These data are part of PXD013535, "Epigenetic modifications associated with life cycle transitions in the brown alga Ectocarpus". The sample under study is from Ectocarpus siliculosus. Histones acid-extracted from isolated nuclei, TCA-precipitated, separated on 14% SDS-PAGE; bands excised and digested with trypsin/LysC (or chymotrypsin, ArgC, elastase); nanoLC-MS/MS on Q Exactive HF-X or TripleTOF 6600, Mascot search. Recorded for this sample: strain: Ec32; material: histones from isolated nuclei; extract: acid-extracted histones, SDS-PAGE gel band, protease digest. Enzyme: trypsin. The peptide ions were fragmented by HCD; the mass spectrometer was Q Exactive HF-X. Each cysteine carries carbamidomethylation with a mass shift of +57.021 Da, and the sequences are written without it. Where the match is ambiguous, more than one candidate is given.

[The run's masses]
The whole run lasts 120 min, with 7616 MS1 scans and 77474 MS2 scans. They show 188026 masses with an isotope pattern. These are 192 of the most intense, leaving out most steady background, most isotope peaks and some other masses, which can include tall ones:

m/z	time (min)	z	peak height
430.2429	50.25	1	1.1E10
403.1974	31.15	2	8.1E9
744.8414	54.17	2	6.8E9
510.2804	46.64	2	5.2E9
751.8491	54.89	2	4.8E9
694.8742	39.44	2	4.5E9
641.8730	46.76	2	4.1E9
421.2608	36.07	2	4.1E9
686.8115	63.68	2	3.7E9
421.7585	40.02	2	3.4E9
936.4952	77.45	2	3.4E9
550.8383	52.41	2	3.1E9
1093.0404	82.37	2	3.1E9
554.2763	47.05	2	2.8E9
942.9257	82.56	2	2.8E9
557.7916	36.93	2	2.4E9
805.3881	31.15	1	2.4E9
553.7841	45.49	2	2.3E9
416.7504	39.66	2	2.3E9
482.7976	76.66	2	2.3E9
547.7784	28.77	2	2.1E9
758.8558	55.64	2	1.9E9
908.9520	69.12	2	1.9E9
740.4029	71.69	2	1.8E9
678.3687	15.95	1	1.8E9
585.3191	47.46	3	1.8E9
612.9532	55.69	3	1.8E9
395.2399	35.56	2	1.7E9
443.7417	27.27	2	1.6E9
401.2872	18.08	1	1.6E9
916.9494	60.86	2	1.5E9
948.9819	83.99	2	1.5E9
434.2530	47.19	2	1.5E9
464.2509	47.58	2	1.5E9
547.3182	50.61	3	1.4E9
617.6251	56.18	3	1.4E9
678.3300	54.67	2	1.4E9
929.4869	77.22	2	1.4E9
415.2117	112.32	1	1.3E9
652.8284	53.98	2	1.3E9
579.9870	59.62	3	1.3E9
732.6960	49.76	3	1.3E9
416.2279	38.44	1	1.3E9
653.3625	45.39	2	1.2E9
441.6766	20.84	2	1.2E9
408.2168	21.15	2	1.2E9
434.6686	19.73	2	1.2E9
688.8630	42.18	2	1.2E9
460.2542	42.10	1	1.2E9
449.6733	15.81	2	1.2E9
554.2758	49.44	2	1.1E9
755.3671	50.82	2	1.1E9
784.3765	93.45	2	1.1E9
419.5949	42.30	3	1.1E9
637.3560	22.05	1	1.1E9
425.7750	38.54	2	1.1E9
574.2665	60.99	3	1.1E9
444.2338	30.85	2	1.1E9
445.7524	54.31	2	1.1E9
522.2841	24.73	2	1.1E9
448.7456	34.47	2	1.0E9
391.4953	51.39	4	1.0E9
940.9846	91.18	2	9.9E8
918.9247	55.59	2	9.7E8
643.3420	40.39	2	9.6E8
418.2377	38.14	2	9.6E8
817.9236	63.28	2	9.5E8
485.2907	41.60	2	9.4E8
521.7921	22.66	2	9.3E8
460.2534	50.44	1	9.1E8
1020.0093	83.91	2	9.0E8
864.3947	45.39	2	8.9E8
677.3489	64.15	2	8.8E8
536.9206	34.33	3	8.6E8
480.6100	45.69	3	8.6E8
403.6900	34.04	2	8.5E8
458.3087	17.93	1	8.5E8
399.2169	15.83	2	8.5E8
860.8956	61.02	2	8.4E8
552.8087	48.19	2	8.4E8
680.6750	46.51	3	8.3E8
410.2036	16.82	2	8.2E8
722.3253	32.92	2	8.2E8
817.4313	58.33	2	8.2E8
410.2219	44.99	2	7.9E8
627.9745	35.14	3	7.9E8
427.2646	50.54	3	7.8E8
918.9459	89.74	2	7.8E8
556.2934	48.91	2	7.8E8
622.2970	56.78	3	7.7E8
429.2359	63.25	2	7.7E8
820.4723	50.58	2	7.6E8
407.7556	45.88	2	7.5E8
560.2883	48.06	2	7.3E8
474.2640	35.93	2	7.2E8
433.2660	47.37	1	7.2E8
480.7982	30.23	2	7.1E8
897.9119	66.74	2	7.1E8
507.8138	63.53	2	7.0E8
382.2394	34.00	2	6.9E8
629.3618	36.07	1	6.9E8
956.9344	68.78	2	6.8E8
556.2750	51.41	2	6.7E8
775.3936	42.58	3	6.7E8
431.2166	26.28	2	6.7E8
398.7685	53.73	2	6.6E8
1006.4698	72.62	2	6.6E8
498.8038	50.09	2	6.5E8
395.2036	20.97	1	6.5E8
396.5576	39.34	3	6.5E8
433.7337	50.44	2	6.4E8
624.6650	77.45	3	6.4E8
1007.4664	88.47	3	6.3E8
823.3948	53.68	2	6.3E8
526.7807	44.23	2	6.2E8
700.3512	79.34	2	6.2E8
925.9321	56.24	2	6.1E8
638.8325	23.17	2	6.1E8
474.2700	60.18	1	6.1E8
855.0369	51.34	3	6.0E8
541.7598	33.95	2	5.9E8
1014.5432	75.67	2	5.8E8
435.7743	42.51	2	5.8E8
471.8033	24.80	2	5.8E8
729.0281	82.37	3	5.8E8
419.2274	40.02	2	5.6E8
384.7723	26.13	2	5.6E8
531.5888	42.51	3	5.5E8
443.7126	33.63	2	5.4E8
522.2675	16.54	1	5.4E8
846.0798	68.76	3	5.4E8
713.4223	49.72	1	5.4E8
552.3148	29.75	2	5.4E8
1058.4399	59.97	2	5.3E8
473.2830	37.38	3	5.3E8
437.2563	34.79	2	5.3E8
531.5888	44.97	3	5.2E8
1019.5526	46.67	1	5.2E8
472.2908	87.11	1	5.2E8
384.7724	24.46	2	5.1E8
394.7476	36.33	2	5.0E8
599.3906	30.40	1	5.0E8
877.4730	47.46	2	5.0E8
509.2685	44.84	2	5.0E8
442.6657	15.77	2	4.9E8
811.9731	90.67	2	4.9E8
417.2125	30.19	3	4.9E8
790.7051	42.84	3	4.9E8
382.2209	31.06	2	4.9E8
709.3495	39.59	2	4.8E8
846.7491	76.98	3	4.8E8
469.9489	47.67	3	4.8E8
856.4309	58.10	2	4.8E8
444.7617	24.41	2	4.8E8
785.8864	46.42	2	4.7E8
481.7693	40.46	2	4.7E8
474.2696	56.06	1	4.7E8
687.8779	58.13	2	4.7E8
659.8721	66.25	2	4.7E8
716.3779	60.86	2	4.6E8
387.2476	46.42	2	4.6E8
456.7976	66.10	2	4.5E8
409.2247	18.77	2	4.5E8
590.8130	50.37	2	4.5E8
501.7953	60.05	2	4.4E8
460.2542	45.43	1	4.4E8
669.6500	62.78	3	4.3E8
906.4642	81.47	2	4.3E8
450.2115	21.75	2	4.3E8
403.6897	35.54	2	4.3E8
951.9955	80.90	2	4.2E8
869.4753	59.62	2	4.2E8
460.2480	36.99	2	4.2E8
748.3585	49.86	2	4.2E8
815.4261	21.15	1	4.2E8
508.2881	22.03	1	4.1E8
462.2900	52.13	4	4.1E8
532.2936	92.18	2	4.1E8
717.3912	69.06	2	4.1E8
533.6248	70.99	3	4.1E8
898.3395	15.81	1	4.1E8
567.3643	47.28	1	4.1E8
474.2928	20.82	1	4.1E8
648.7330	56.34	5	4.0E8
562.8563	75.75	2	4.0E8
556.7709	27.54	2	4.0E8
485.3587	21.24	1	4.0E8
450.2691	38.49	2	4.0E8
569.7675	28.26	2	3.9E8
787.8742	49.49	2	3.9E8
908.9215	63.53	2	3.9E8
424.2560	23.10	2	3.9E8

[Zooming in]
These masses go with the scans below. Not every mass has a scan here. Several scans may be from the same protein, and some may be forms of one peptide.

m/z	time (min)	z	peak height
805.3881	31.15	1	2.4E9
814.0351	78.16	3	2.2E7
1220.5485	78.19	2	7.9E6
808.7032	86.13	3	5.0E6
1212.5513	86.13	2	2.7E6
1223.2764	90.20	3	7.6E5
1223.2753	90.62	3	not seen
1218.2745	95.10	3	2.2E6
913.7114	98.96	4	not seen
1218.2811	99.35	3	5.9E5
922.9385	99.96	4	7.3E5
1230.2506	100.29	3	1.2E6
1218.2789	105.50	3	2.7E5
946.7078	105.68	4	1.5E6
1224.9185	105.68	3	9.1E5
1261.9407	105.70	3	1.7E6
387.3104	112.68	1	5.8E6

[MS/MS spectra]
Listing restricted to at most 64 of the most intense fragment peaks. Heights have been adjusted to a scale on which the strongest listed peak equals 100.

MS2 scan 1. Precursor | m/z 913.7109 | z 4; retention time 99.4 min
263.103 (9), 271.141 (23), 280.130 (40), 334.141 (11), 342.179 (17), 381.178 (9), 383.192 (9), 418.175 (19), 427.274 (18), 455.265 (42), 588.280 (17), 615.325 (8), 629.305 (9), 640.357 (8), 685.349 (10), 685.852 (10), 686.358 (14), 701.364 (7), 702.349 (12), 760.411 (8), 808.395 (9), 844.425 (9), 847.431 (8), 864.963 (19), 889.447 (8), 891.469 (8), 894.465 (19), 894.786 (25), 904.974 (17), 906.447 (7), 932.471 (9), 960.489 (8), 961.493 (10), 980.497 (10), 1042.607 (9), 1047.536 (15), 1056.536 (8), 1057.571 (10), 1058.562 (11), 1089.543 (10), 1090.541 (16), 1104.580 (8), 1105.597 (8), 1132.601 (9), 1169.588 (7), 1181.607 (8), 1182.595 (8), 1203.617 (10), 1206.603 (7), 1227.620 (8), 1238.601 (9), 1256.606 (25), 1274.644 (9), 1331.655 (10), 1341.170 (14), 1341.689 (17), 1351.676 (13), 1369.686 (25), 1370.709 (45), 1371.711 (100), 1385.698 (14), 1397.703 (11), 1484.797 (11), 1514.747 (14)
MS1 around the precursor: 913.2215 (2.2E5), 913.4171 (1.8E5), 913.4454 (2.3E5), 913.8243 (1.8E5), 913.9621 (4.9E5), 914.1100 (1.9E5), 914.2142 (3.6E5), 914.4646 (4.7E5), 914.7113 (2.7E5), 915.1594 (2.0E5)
Assignments: y2-NH3 (263.103) | b3 (271.141) | y2 (280.130) | y3 (381.178) | b4 (418.175) | b6 (588.280) | b7 (701.364) | b24^3 (894.465) | b23-H2O^2 (1274.644) | b24^2 (1341.170) | b25^2 (1397.703)
Suggested sequence: AAQM[+15.9949]GILALMVHEELNNKPYVINDLVGASYTFN (0.90)
Protein: a variant or close relative of Light harvesting complex protein (LHCP48, D8LNK6)

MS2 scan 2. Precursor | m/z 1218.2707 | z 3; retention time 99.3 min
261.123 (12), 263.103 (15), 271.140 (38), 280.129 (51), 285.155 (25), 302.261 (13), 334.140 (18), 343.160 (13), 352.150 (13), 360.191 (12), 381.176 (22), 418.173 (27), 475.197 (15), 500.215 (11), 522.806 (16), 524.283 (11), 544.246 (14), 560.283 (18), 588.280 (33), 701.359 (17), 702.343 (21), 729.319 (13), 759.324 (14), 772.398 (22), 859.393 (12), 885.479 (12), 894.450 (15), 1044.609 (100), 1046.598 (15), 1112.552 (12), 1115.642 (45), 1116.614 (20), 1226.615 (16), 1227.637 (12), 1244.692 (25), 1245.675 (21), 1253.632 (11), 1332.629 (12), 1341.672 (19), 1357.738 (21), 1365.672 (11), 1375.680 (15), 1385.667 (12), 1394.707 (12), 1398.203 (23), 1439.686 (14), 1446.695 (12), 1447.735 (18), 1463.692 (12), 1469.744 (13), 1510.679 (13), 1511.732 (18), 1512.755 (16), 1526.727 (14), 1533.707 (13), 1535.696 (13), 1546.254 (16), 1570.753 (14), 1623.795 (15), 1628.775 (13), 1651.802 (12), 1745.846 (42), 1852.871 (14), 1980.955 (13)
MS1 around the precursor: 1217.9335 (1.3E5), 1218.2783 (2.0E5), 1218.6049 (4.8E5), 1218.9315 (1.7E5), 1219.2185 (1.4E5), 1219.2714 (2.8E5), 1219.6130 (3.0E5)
Assignments: y2-NH3 (263.103) | b3 (271.140) | y2 (280.129) | internal SYT-H2O (334.140) | internal LNN[+0.9840] (343.160) | internal SYT (352.150) | internal PYV (360.191) | y3 (381.176) | b4 (418.173) | b5 (475.197) | b6-CH4SO (524.283) | y4 (544.246) | a6 (560.283) | b6 (588.280) | b7 (701.359) | internal PYVIND (702.343) | y7 (759.324) | b8 (772.398) | b9 (885.479) | b20-NH3^2 (1112.552) | b24^2 (1341.672) | y24-H2O^2 (1375.680) | y13-H2O (1394.707) | b25^2 (1398.203) | b26^2 (1447.735) | b29-H2O^2 (1546.254) | b15 (1623.795) | b17 (1852.871) | b18 (1980.955)
Suggested sequence: AAQM[+15.9949]GILALMVHEELNN[+0.9840]KPYVINDLVGASYTFN (0.15); alternatively AAQM[+15.9949]GILALMVHEELN[+0.9840]NKPYVINDLVGASYTFN (0.10); alternatively AAQM[+15.9949]GILALMVHEELNNKPYVIN[+0.9840]DLVGASYTFN (0.10)
Too few site-determining ions to place the modification firmly.
Protein: a variant or close relative of Light harvesting complex protein (LHCP48, D8LNK6), if the peptide is right

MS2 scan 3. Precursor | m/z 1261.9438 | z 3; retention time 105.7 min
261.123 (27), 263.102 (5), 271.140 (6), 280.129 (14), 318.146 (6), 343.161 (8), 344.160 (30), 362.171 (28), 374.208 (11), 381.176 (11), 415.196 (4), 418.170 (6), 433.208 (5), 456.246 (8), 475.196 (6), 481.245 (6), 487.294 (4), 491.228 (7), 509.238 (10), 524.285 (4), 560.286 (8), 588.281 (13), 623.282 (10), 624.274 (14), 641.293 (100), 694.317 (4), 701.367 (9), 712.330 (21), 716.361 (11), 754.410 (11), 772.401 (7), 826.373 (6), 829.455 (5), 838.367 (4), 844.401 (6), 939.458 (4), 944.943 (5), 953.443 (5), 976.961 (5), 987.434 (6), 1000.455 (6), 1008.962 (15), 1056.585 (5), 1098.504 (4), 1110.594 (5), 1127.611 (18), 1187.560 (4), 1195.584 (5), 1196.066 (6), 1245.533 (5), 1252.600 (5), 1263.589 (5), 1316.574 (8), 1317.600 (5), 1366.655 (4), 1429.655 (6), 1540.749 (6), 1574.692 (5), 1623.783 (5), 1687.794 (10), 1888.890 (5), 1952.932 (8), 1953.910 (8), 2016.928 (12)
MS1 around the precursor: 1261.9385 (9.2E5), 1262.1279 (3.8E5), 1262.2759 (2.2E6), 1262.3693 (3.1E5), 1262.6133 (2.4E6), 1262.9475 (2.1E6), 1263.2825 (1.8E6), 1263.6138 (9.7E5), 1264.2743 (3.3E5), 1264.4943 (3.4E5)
Assignments: internal PY (261.123) | y2-NH3 (263.102) | b3 (271.140) | y2 (280.129) | internal M[+15.9949]GI (318.146) | internal IND (343.161) | internal PYT-H2O (344.160) | internal PYT (362.171) | internal PYI (374.208) | y3 (381.176) | b4 (418.170) | internal APYT (433.208) | internal IIND (456.246) | b5 (475.196) | internal PYII (487.294) | internal IHEE (509.238) | b6-CH4SO (524.285) | a6 (560.286) | b6 (588.281) | y5-H2O (623.282) | y5-NH3 (624.274) | y5 (641.293) | y6-H2O (694.317) | b7 (701.367) | y6 (712.330) | internal PYIIND (716.361) | b8 (772.401) | y7 (826.373) | b15^2 (844.401) | y8 (939.458) | b17^2 (944.943) | b18-NH3^2 (1000.455) | b18^2 (1008.962) | b21^2 (1195.584) | y11-H2O (1263.589) | b24^2 (1366.655) | b14 (1574.692) | b15-CH4SO (1623.783) | b15 (1687.794) | b17 (1888.890) | b18-CH4SO (1952.932) | b18 (2016.928)
Suggested sequence: AAQM[+15.9949]GILAMM[+31.9898]IHEEISNQPYIINDLLNAPYTFN (0.50); alternatively AAQM[+15.9949]GILAM[+31.9898]MIHEEISNQPYIINDLLNAPYTFN (0.35)
Too few site-determining ions to place the modification firmly.
Protein: a variant or close relative of Light harvesting complex protein (LHCP48, D8LNK6)

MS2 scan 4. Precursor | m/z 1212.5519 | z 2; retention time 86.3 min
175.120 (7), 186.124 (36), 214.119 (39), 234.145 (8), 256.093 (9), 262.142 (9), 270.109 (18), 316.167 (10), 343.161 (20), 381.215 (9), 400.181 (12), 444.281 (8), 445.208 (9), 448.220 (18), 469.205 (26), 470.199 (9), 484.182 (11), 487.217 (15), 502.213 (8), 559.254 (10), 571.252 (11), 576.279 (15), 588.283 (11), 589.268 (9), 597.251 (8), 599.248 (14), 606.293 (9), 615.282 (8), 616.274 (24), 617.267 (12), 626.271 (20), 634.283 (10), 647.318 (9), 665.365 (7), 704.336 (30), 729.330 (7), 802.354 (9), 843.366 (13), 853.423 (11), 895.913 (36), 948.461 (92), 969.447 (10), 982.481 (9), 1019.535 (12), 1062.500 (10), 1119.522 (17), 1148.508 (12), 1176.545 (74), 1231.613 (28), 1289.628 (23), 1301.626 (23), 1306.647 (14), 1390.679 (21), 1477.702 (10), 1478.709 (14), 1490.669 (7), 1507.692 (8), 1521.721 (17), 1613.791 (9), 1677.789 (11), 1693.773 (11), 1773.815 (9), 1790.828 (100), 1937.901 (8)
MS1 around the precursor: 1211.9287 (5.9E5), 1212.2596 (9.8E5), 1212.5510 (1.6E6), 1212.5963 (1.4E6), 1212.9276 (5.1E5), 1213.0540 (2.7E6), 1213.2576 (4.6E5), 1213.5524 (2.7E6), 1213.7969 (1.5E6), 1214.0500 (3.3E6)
Assignments: a2 (186.124) | b2 (214.119) | y2 (262.142) | internal PGD (270.109) | b3 (343.161) | b4 (400.181) | y3 (448.220) | b5-H2O (469.205) | b5 (487.217) | y4-NH3 (559.254) | y4 (576.279) | a6 (606.293) | internal PGDMTI (615.282) | b6-H2O (616.274) | b6 (634.283) | y5 (647.318) | y6 (704.336) | y17^2 (895.913) | y8 (948.461) | y18^2 (969.447) | y9 (1062.500) | y10 (1119.522) | y11 (1176.545) | y12 (1289.628) | y13 (1390.679) | y14 (1521.721) | y16 (1693.773) | y17 (1790.828) | y18 (1937.901)
Suggested sequence: NVEGSFPGDMTIGGNPFGAQWDK (0.99)
Protein: a variant or close relative of Light harvesting complex protein (LHCP48, D8LNK6)
Looks chimeric with: IGAQGAVGEAQTQFGQSVAENIGNPVQEGMGQVFSK (3+, m/z 1211.93): y2 (234.145) | y3 (381.215) | y6 (665.365) | y8 (853.423) | y12 (1306.647)

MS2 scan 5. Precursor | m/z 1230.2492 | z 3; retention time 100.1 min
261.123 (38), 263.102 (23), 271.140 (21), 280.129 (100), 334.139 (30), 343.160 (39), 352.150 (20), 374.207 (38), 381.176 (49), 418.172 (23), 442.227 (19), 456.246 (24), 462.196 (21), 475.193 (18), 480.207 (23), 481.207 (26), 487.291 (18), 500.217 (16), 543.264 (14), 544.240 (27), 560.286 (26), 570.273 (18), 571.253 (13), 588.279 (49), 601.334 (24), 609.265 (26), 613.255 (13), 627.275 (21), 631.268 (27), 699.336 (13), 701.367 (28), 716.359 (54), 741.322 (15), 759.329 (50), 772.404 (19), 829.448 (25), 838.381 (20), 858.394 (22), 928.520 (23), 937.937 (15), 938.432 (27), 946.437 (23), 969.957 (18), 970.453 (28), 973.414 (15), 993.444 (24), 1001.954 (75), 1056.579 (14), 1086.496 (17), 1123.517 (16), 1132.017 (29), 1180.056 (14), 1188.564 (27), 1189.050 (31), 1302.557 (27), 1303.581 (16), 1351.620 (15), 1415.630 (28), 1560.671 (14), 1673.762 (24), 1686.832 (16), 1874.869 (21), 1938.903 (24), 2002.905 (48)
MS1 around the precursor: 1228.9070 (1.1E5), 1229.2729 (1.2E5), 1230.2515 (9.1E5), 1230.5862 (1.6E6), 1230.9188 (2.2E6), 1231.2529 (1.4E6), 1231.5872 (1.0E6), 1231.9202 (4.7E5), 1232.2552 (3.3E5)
Assignments: internal PY (261.123) | y2-NH3 (263.102) | b3 (271.140) | y2 (280.129) | internal SYT-H2O (334.139) | internal IND (343.160) | internal SYT (352.150) | internal PYI (374.207) | y3 (381.176) | b4 (418.172) | internal NDLV (442.227) | internal IIND (456.246) | b5 (475.193) | internal PYII (487.291) | y4 (544.240) | a6 (560.286) | b6-H2O (570.273) | b6-NH3 (571.253) | b6 (588.279) | internal PYIIN (601.334) | y5-H2O (613.255) | y5 (631.268) | b7 (701.367) | internal PYIIND (716.359) | y7-H2O (741.322) | y7 (759.329) | b8 (772.404) | y8 (858.394) | b17^2 (937.937) | b17^2 isotope (938.432) | b18-NH3^2 (993.444) | b18^2 (1001.954) | y10 (1086.496) | b20-NH3^2 (1123.517) | b20^2 (1132.017) | b21-NH3^2 (1180.056) | b21^2 (1188.564) | b14 (1560.671) | b15 (1673.762) | y15 (1686.832) | b17 (1874.869) | b18-CH4SO (1938.903) | b18 (2002.905)
Suggested sequence: AAQM[+15.9949]GILAMM[+31.9898]VHEELSNQPYIINDLVGASYTFN (0.55); alternatively AAQM[+15.9949]GILAM[+31.9898]MVHEELSNQPYIINDLVGASYTFN (0.30)
Too few site-determining ions to place the modification firmly.
Protein: a variant or close relative of Light harvesting complex protein (LHCP48, D8LNK6)

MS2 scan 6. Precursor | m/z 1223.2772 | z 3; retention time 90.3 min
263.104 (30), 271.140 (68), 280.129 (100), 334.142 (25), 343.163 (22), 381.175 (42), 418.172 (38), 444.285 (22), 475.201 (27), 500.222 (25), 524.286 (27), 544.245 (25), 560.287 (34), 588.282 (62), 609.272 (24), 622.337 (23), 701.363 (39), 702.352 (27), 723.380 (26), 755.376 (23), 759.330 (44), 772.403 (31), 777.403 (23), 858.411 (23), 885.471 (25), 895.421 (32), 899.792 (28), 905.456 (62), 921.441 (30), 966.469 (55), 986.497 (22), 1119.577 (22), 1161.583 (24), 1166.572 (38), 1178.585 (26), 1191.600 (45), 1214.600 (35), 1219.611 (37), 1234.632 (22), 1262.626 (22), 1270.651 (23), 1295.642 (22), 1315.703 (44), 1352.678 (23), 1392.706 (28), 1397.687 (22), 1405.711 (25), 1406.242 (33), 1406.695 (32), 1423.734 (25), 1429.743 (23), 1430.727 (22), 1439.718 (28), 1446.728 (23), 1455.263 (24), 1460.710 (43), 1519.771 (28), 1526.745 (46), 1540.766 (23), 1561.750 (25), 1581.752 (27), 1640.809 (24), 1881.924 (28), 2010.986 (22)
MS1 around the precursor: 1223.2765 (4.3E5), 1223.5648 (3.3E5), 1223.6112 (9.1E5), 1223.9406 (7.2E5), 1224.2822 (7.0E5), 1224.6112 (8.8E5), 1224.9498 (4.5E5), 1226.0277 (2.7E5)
Relative to scan 1, the neutral mass is about 16.00 Da heavier. Recurring here: scan 1's b3, b4, b6, b7, y2 and y3. Moved by the same mass, divided by the ion's charge: that scan's b25^2 to 1405.711.
Assignments: y2-NH3 (263.104) | b3 (271.140) | y2 (280.129) | internal IND (343.163) | y3 (381.175) | b4 (418.172) | b5 (475.201) | b6-CH4SO (524.286) | y4 (544.245) | a6 (560.287) | b6 (588.282) | b7 (701.363) | b8-NH3 (755.376) | y7 (759.330) | b8 (772.403) | y8 (858.411) | b9 (885.471) | b20-H2O^2 (1119.577) | y21-H2O^2 (1191.600) | b22^2 (1234.632) | y12-H2O (1295.642) | b13 (1397.687) | b25^2 (1405.711) | y25-H2O^2 (1439.718) | b26-NH3^2 (1446.728) | b26^2 (1455.263) | b14 (1526.745) | y27^2 (1540.766) | y18-H2O (2010.986)
Suggested sequence: AAQM[+15.9949]GILALM[+15.9949]VHEELNNKPYVINDLVGASYTFN (0.90)
Protein: a variant or close relative of Light harvesting complex protein (LHCP48, D8LNK6)

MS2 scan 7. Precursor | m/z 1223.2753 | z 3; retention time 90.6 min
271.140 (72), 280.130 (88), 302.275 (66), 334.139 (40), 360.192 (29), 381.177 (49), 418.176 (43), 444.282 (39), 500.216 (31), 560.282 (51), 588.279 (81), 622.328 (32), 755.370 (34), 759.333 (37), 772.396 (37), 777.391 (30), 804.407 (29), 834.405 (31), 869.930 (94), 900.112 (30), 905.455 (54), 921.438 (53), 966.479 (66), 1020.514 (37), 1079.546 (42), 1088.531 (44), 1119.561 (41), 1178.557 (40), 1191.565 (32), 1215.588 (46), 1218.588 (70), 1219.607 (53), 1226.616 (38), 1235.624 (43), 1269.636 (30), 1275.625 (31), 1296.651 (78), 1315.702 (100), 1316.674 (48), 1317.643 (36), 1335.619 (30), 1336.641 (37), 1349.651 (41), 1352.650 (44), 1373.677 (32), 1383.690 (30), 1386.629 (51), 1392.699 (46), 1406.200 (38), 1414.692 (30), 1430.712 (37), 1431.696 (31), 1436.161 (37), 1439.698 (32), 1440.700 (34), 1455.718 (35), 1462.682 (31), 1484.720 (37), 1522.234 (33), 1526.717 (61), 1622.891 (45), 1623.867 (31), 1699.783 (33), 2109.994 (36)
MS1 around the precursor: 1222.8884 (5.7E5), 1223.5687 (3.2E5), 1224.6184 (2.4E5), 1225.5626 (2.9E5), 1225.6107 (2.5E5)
The same precursor as scan 6 and at about the same time. The peaks in common include that scan's b3, b4, b6, b8, b14, y2, y3 and y7.
Assignments: b3 (271.140) | y2 (280.130) | internal LM[+15.9949]V (360.192) | y3 (381.177) | b4 (418.176) | a6 (560.282) | b6 (588.279) | b8-NH3 (755.370) | y7 (759.333) | b8 (772.396) | b20-H2O^2 (1119.561) | y21-H2O^2 (1191.565) | y25-H2O^2 (1439.698) | b14 (1526.717)
Suggested sequence: AAQM[+15.9949]GILALM[+15.9949]VHEELNNKPYVINDLVGASYTFN (0.90)
Protein: a variant or close relative of Light harvesting complex protein (LHCP48, D8LNK6)

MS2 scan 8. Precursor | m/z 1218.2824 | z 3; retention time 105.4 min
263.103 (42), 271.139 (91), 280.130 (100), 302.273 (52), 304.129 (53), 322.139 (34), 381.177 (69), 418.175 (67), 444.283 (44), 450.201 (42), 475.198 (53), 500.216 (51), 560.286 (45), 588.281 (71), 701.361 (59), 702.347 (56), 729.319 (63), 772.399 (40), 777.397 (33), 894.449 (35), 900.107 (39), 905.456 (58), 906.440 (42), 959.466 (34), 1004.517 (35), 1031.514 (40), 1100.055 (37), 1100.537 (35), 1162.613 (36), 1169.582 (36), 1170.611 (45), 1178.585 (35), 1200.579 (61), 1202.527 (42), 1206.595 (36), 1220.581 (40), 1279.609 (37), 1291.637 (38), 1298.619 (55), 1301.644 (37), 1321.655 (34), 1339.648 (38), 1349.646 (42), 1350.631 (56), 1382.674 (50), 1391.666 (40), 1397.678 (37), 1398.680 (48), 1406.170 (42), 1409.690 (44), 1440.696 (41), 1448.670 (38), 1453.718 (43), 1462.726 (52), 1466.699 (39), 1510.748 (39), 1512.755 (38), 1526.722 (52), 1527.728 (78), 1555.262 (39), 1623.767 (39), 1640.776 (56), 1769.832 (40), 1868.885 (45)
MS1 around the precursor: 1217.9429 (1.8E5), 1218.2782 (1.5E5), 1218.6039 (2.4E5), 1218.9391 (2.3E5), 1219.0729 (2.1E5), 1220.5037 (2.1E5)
Assignments: y2-NH3 (263.103) | b3 (271.139) | y2 (280.130) | internal ASY-H2O (304.129) | internal ASY (322.139) | y3 (381.177) | b4 (418.175) | b5 (475.198) | a6 (560.286) | b6 (588.281) | b7 (701.361) | internal PYVIND (702.347) | b8 (772.399) | y21^2 (1200.579) | y25^2 (1440.696) | b14 (1510.748)
Suggested sequence: AAQM[+15.9949]GILALMVHEELNNKPYVINDLVGASYTFN with an M+1 precursor (0.85)
Protein: a variant or close relative of Light harvesting complex protein (LHCP48, D8LNK6)

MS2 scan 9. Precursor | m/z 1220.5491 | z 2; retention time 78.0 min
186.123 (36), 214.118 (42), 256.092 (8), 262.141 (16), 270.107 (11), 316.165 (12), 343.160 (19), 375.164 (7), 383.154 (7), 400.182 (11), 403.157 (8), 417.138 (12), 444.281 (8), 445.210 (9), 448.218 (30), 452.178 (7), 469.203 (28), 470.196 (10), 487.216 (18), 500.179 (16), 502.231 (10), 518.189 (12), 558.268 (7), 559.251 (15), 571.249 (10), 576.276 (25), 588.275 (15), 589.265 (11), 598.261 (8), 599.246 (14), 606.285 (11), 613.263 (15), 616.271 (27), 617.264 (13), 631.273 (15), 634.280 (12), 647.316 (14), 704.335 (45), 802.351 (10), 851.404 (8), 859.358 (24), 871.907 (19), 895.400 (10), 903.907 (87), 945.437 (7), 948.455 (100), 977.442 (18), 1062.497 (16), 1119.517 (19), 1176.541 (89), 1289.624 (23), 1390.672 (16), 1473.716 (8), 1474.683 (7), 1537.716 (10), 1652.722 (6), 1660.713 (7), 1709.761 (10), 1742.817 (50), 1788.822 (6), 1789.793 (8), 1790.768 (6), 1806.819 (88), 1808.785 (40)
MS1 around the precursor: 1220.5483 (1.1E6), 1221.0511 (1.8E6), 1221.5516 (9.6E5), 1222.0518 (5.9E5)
Against scan 4, the neutral mass is about 15.99 Da heavier. The peaks in common include scan 4's y5, y6, y8, y9, y10, y11, y12 and y13. Moved by the same mass, divided by the ion's charge: scan 4's y14 to 1537.716, y16 to 1709.761, y17 to 1806.819, y17^2 to 903.907, y18^2 to 977.442.
Assignments: a2 (186.123) | b2 (214.118) | y2 (262.141) | internal PGD (270.107) | b3 (343.160) | b4-NH3 (383.154) | b4 (400.182) | y3 (448.218) | b5-H2O (469.203) | b5 (487.216) | internal PGDM[+15.9949]T (518.189) | y4-H2O (558.268) | y4-NH3 (559.251) | y4 (576.276) | a6 (606.285) | b6-H2O (616.271) | internal PGDM[+15.9949]TI (631.273) | b6 (634.280) | y5 (647.316) | y6 (704.335) | y7 (851.404) | y17-CH4SO^2 (871.907) | y17-NH3^2 (895.400) | y17^2 (903.907) | y18-CH4SO^2 (945.437) | y8 (948.455) | y18^2 (977.442) | y9 (1062.497) | y10 (1119.517) | y11 (1176.541) | y12 (1289.624) | y13 (1390.672) | y14-CH4SO (1473.716) | y14 (1537.716) | y15 (1652.722) | y16 (1709.761) | y17-CH4SO (1742.817) | y17-NH3 (1789.793) | y17 (1806.819)
Suggested sequence: NVEGSFPGDM[+15.9949]TIGGNPFGAQWDK (0.99)
Protein: a variant or close relative of Light harvesting complex protein (LHCP48, D8LNK6)

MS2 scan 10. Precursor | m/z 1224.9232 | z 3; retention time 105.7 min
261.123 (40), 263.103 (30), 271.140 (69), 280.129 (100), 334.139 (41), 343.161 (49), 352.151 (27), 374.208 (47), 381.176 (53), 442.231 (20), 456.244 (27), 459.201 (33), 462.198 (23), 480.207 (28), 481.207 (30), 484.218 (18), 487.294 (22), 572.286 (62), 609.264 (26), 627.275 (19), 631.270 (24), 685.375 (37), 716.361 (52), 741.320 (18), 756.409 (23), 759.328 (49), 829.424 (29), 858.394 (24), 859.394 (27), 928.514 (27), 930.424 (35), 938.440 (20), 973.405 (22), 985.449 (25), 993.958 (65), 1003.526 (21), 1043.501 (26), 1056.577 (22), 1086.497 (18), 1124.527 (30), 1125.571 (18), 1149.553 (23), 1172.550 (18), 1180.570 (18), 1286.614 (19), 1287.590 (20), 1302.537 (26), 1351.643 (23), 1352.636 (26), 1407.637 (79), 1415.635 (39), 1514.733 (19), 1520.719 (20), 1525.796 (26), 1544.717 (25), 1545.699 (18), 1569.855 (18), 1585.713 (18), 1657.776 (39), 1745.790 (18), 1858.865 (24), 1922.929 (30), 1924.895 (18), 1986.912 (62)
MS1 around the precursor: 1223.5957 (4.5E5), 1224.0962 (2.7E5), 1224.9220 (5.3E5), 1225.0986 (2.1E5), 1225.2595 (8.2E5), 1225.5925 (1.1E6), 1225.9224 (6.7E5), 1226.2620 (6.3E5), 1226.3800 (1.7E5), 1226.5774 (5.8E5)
Assignments: internal PY (261.123) | y2-NH3 (263.103) | b3 (271.140) | y2 (280.129) | internal SYT-H2O (334.139) | internal IND (343.161) | internal SYT (352.151) | internal PYI (374.208) | y3 (381.176) | internal NDLV (442.231) | internal IIND (456.244) | b5 (459.201) | internal PYII (487.294) | b6 (572.286) | y5 (631.270) | b7 (685.375) | internal PYIIND (716.361) | y7-H2O (741.320) | b8 (756.409) | y7 (759.328) | y8 (858.394) | b18-NH3^2 (985.449) | b18^2 (993.958) | y10 (1086.497) | b11 (1149.553) | b21^2 (1180.570) | b12 (1286.614) | b24^2 (1351.643) | b13 (1415.635) | b14 (1544.717) | b15 (1657.776) | b17 (1858.865) | b18 (1986.912)
Suggested sequence: AAQMGILAM[+15.9949]M[+15.9949]VHEELSNQPYIINDLVGASYTFN (0.99)
Protein: a variant or close relative of Light harvesting complex protein (LHCP48, D8LNK6)

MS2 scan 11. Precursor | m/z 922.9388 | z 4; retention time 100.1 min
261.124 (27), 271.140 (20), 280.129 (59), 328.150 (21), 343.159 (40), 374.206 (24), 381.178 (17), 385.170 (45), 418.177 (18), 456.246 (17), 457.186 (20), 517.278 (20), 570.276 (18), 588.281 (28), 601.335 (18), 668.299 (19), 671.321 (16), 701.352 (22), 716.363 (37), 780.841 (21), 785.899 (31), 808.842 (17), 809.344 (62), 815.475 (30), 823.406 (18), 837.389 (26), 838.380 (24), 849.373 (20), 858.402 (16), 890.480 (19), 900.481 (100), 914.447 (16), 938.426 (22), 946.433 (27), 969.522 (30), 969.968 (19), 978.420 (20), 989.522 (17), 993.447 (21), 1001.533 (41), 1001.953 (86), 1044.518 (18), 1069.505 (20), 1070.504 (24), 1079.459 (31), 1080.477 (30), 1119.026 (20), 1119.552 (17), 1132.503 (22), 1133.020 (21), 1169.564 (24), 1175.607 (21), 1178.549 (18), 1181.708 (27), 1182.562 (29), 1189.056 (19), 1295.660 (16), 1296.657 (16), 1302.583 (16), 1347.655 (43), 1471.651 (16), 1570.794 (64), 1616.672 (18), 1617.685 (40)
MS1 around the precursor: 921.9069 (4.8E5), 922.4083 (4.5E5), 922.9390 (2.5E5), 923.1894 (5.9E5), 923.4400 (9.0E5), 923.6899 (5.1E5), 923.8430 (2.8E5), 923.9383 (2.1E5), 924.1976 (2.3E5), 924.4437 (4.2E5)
Assignments: b3 (271.140) | y2 (280.129) | internal IND (343.159) | internal PYI (374.206) | y3 (381.178) | b4 (418.177) | internal IIND (456.246) | b5-H2O (457.186) | b6-H2O (570.276) | b6 (588.281) | internal PYIIN (601.335) | b7 (701.352) | internal PYIIND (716.363) | b14^2 (780.841) | b15^2 (837.389) | y8 (858.402) | b18-NH3^2 (993.447) | b18^2 (1001.953) | y10-NH3 (1069.505) | y10-NH3 isotope (1070.504) | y11-H2O (1182.562) | b12 (1302.583)
Suggested sequence: AAQM[+15.9949]GILAM[+31.9898]MVHEELSNQPYIINDLVGASYTFN (0.20); alternatively AAQM[+15.9949]GILAMM[+31.9898]VHEELSNQPYIINDLVGASYTFN (0.20)
Too few site-determining ions to place the modification firmly.
Protein: a variant or close relative of Light harvesting complex protein (LHCP48, D8LNK6), if the peptide is right

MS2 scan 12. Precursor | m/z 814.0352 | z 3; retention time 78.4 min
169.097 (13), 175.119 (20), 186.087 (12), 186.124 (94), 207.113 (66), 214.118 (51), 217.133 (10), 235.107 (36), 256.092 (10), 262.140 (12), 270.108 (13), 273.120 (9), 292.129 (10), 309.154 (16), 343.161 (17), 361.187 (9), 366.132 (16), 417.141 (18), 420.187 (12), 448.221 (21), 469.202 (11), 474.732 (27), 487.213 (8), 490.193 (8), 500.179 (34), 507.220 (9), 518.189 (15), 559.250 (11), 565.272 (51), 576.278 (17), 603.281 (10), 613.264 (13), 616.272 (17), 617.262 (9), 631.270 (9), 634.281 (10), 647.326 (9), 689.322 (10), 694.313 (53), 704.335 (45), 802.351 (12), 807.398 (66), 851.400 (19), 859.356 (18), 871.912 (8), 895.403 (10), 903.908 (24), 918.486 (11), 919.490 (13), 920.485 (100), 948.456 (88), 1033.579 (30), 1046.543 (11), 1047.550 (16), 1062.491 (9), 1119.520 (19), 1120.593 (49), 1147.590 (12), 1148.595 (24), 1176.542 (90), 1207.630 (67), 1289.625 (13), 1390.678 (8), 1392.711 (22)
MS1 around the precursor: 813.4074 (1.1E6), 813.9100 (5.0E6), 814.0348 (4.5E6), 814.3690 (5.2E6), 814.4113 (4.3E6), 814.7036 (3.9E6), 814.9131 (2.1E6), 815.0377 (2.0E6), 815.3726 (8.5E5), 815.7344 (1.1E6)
The same neutral mass as scan 9, in a different charge state and at about the same time. Recurring here: scan 9's y7, y8, y9, y10, y11, y12, y13 and y17^2.
Assignments: a2 (186.124) | internal SF-CO (207.113) | b2 (214.118) | internal SF (235.107) | y2 (262.140) | internal PGD (270.108) | internal GSF (292.129) | b3 (343.161) | internal PGDM[+15.9949] (417.141) | y3 (448.221) | b5-H2O (469.202) | y8^2 (474.732) | b5 (487.213) | internal PGDM[+15.9949]T (518.189) | y4-NH3 (559.250) | y4 (576.278) | b6-H2O (616.272) | b6 (634.281) | y6 (704.335) | y7 (851.400) | y17-CH4SO^2 (871.912) | y17-NH3^2 (895.403) | y17^2 (903.908) | y8 (948.456) | y9 (1062.491) | y10 (1119.520) | y11 (1176.542) | y12 (1289.625) | y13 (1390.678)
Suggested sequence: NVEGSFPGDM[+15.9949]TIGGNPFGAQWDK (0.99)
Protein: a variant or close relative of Light harvesting complex protein (LHCP48, D8LNK6)

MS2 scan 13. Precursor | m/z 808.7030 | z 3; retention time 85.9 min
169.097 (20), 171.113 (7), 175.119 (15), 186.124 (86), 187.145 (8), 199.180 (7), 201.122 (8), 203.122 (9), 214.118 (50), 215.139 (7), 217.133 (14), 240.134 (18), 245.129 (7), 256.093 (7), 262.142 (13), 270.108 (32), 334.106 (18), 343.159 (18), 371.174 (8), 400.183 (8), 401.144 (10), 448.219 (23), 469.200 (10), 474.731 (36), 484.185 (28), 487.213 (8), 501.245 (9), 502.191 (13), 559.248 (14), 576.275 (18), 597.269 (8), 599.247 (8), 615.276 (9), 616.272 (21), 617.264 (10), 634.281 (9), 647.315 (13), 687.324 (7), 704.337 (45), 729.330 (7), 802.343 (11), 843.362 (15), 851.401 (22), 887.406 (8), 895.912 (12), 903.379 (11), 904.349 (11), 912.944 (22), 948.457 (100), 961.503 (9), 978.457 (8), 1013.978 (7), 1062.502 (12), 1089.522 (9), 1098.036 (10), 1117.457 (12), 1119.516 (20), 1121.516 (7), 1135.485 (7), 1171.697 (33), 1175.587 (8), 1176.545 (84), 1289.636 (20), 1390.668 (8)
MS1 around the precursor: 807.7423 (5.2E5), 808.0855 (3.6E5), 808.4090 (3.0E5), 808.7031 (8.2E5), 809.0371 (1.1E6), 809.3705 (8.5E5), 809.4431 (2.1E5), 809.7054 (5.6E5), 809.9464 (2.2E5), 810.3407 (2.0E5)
Same neutral mass as scan 4, at another charge and at about the same time. The peaks in common include scan 4's y6, y8, y9, y10, y11, y12, y13 and y17^2.
Assignments: internal IG (171.113) | a2 (186.124) | internal TI-CO (187.145) | b2 (214.118) | internal TI (215.139) | internal FP-CO (217.133) | internal FP (245.129) | y2 (262.142) | internal PGD (270.108) | b3 (343.159) | b4 (400.183) | y3 (448.219) | b5-H2O (469.200) | y8^2 (474.731) | b5 (487.213) | internal PFGAQ (501.245) | y4-NH3 (559.248) | y4 (576.275) | internal PGDMTI (615.276) | b6-H2O (616.272) | b6-NH3 (617.264) | b6 (634.281) | y5 (647.315) | y13-NH3^2 (687.324) | y6 (704.337) | y7 (851.401) | y17-NH3^2 (887.406) | y17^2 (895.912) | b9 (903.379) | y8 (948.457) | y9 (1062.502) | b11-H2O (1117.457) | y10 (1119.516) | b11 (1135.485) | y11 (1176.545) | y12 (1289.636) | y13 (1390.668)
Suggested sequence: NVEGSFPGDMTIGGNPFGAQWDK (0.99)
Protein: a variant or close relative of Light harvesting complex protein (LHCP48, D8LNK6)

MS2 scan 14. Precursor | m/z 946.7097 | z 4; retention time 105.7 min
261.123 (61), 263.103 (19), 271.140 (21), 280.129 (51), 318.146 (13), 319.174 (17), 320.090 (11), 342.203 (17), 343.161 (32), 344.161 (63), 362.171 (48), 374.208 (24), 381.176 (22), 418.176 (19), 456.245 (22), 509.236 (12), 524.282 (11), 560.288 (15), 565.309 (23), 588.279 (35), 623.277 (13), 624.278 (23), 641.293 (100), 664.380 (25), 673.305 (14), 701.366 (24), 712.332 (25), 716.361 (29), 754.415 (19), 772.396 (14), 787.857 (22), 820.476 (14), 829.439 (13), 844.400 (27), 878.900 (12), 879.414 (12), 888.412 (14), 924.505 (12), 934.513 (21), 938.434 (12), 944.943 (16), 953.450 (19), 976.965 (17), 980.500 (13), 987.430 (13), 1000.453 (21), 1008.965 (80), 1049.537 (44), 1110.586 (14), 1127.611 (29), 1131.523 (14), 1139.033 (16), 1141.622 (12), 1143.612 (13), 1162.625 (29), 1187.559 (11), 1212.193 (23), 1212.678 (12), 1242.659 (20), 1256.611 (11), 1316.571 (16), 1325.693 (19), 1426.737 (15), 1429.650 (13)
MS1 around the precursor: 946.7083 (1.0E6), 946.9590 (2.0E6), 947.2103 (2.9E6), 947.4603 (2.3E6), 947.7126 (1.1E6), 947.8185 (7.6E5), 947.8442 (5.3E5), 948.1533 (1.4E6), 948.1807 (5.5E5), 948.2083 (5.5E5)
Assignments: y2-NH3 (263.103) | b3 (271.140) | y2 (280.129) | internal DLL (342.203) | internal IND (343.161) | internal PYT-H2O (344.161) | internal PYT (362.171) | internal PYI (374.208) | y3 (381.176) | b4 (418.176) | internal IIND (456.245) | internal IHEE (509.236) | b6-CH4SO (524.282) | a6 (560.288) | b6 (588.279) | y5-H2O (623.277) | y5 (641.293) | b7 (701.366) | y6 (712.332) | internal PYIIND (716.361) | b8 (772.396) | b14^2 (787.857) | b15^2 (844.400) | b16-H2O^2 (878.900) | b17^2 (944.943) | b18-NH3^2 (1000.453) | b18^2 (1008.965) | b20^2 (1139.033)
Suggested sequence: AAQM[+15.9949]GILAMM[+31.9898]IHEEISNQPYIINDLLNAPYTFN (0.25); alternatively AAQM[+15.9949]GILAM[+31.9898]MIHEEISNQPYIINDLLNAPYTFN (0.15)
Too few site-determining ions to place the modification firmly.
Protein: a variant or close relative of Light harvesting complex protein (LHCP48, D8LNK6), if the peptide is right

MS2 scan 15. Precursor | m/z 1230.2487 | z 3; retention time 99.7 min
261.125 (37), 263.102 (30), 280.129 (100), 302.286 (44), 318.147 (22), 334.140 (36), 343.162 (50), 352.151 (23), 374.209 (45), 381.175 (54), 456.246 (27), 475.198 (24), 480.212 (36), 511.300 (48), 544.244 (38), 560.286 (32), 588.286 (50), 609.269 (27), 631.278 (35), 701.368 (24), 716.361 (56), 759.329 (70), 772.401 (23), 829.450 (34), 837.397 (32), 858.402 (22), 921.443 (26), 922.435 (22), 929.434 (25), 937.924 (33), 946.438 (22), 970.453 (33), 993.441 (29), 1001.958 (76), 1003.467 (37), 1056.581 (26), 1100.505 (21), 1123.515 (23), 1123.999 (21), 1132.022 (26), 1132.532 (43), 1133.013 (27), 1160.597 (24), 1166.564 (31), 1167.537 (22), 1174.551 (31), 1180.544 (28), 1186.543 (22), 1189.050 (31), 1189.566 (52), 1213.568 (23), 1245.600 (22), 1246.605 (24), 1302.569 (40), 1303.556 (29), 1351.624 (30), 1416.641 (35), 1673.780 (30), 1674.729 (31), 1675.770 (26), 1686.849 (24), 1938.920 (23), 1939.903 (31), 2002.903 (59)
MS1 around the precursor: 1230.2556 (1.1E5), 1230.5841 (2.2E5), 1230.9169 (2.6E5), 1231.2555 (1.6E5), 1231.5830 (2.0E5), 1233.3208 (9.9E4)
Assignments: y2-NH3 (263.102) | y2 (280.129) | internal M[+15.9949]GI (318.147) | internal SYT-H2O (334.140) | internal IND (343.162) | internal SYT (352.151) | internal PYI (374.209) | y3 (381.175) | internal IIND (456.246) | b5 (475.198) | y4 (544.244) | a6 (560.286) | b6 (588.286) | y5 (631.278) | b7 (701.368) | internal PYIIND (716.361) | y7 (759.329) | b8 (772.401) | b15^2 (837.397) | y8 (858.402) | b17^2 (937.924) | b18-NH3^2 (993.441) | b18^2 (1001.958) | b20-NH3^2 (1123.515) | b20^2 (1132.022) | b20^2 isotope (1132.532) | b15 (1673.780) | y15 (1686.849) | b18-CH4SO (1938.920) | b18 (2002.903)
Suggested sequence: AAQM[+15.9949]GILAMM[+31.9898]VHEELSNQPYIINDLVGASYTFN (0.25); alternatively AAQM[+15.9949]GILAM[+31.9898]MVHEELSNQPYIINDLVGASYTFN (0.15)
Too few site-determining ions to place the modification firmly.
Protein: a variant or close relative of Light harvesting complex protein (LHCP48, D8LNK6), if the peptide is right

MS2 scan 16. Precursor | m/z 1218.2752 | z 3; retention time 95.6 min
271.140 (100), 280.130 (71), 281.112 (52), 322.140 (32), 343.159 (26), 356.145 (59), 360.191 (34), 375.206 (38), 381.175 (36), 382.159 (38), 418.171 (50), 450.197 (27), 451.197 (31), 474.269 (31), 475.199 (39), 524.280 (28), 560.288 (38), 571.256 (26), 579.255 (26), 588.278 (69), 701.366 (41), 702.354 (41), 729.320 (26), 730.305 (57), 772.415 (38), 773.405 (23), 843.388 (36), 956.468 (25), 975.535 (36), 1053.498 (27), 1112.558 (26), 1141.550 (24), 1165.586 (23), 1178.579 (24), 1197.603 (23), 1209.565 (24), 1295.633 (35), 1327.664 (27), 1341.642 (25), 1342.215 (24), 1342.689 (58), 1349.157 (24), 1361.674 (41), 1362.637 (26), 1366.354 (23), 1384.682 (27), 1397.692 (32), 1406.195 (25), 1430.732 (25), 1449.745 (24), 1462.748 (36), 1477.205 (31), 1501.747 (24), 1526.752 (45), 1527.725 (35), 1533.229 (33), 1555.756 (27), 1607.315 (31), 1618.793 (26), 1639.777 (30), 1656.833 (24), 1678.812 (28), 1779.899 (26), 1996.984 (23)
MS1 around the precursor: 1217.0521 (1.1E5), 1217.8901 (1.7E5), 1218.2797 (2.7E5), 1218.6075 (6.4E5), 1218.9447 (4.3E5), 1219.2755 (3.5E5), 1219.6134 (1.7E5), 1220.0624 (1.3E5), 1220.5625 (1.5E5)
Assignments: b3 (271.140) | y2 (280.130) | internal ASY (322.140) | internal LN[+0.9840]N (343.159) | internal PYV (360.191) | y3 (381.175) | b4 (418.171) | b5 (475.199) | b6-CH4SO (524.280) | a6 (560.288) | b6-NH3 (571.256) | b6 (588.278) | b7 (701.366) | b8 (772.415) | b20-NH3^2 (1112.558) | y12-H2O (1295.633) | b24^2 (1341.642) | y24^2 (1384.682) | b31-NH3^2 (1678.812)
Suggested sequence: AAQM[+15.9949]GILALMVHEELN[+0.9840]NKPYVINDLVGASYTFN (0.25); alternatively AAQM[+15.9949]GILALMVHEELNN[+0.9840]KPYVINDLVGASYTFN (0.25); alternatively AAQM[+15.9949]GILALMVHEELNNKPYVIN[+0.9840]DLVGASYTFN (0.20); alternatively AAQM[+15.9949]GILALMVHEELNNKPYVINDLVGASYTFN[+0.9840] (0.10)
Too few site-determining ions to place the modification firmly.
Protein: a variant or close relative of Light harvesting complex protein (LHCP48, D8LNK6), if the peptide is right

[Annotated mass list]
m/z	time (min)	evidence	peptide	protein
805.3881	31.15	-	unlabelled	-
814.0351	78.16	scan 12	NVEGSFPGDM[+15.9949]TIGGNPFGAQWDK	a variant or close relative of LHCP48
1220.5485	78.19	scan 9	NVEGSFPGDM[+15.9949]TIGGNPFGAQWDK	a variant or close relative of LHCP48
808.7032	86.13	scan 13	NVEGSFPGDMTIGGNPFGAQWDK	a variant or close relative of LHCP48
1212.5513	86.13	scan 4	NVEGSFPGDMTIGGNPFGAQWDK	a variant or close relative of LHCP48
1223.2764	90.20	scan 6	AAQM[+15.9949]GILALM[+15.9949]VHEELNNKPYVINDLVGASYTFN	a variant or close relative of LHCP48
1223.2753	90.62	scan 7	AAQM[+15.9949]GILALM[+15.9949]VHEELNNKPYVINDLVGASYTFN	a variant or close relative of LHCP48
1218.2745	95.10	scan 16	AAQM[+15.9949]GILALMVHEELN[+0.9840]NKPYVINDLVGASYTFN (only a guess)	a variant or close relative of LHCP48, if the peptide is right
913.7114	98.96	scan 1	AAQM[+15.9949]GILALMVHEELNNKPYVINDLVGASYTFN	a variant or close relative of LHCP48
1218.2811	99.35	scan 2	AAQM[+15.9949]GILALMVHEELNN[+0.9840]KPYVINDLVGASYTFN (only a guess)	a variant or close relative of LHCP48, if the peptide is right
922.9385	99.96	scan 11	AAQM[+15.9949]GILAM[+31.9898]MVHEELSNQPYIINDLVGASYTFN (only a guess)	a variant or close relative of LHCP48, if the peptide is right
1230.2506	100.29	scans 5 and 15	AAQM[+15.9949]GILAMM[+31.9898]VHEELSNQPYIINDLVGASYTFN (site uncertain)	a variant or close relative of LHCP48
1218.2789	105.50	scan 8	AAQM[+15.9949]GILALMVHEELNNKPYVINDLVGASYTFN with an M+1 precursor	a variant or close relative of LHCP48
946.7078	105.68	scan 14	AAQM[+15.9949]GILAMM[+31.9898]IHEEISNQPYIINDLLNAPYTFN (only a guess)	a variant or close relative of LHCP48, if the peptide is right
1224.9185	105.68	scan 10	AAQMGILAM[+15.9949]M[+15.9949]VHEELSNQPYIINDLVGASYTFN	a variant or close relative of LHCP48
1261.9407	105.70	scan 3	AAQM[+15.9949]GILAMM[+31.9898]IHEEISNQPYIINDLLNAPYTFN (site uncertain)	a variant or close relative of LHCP48
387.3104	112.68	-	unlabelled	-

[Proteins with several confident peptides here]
- Scans 1, 3, 4, 5, 6, 7, 8, 9, 10, 12 and 13: 4 peptides of Light harvesting complex protein (LHCP48, D8LNK6) or of its close relatives. Scans 2, 11, 14, 15 and 16 may belong here too.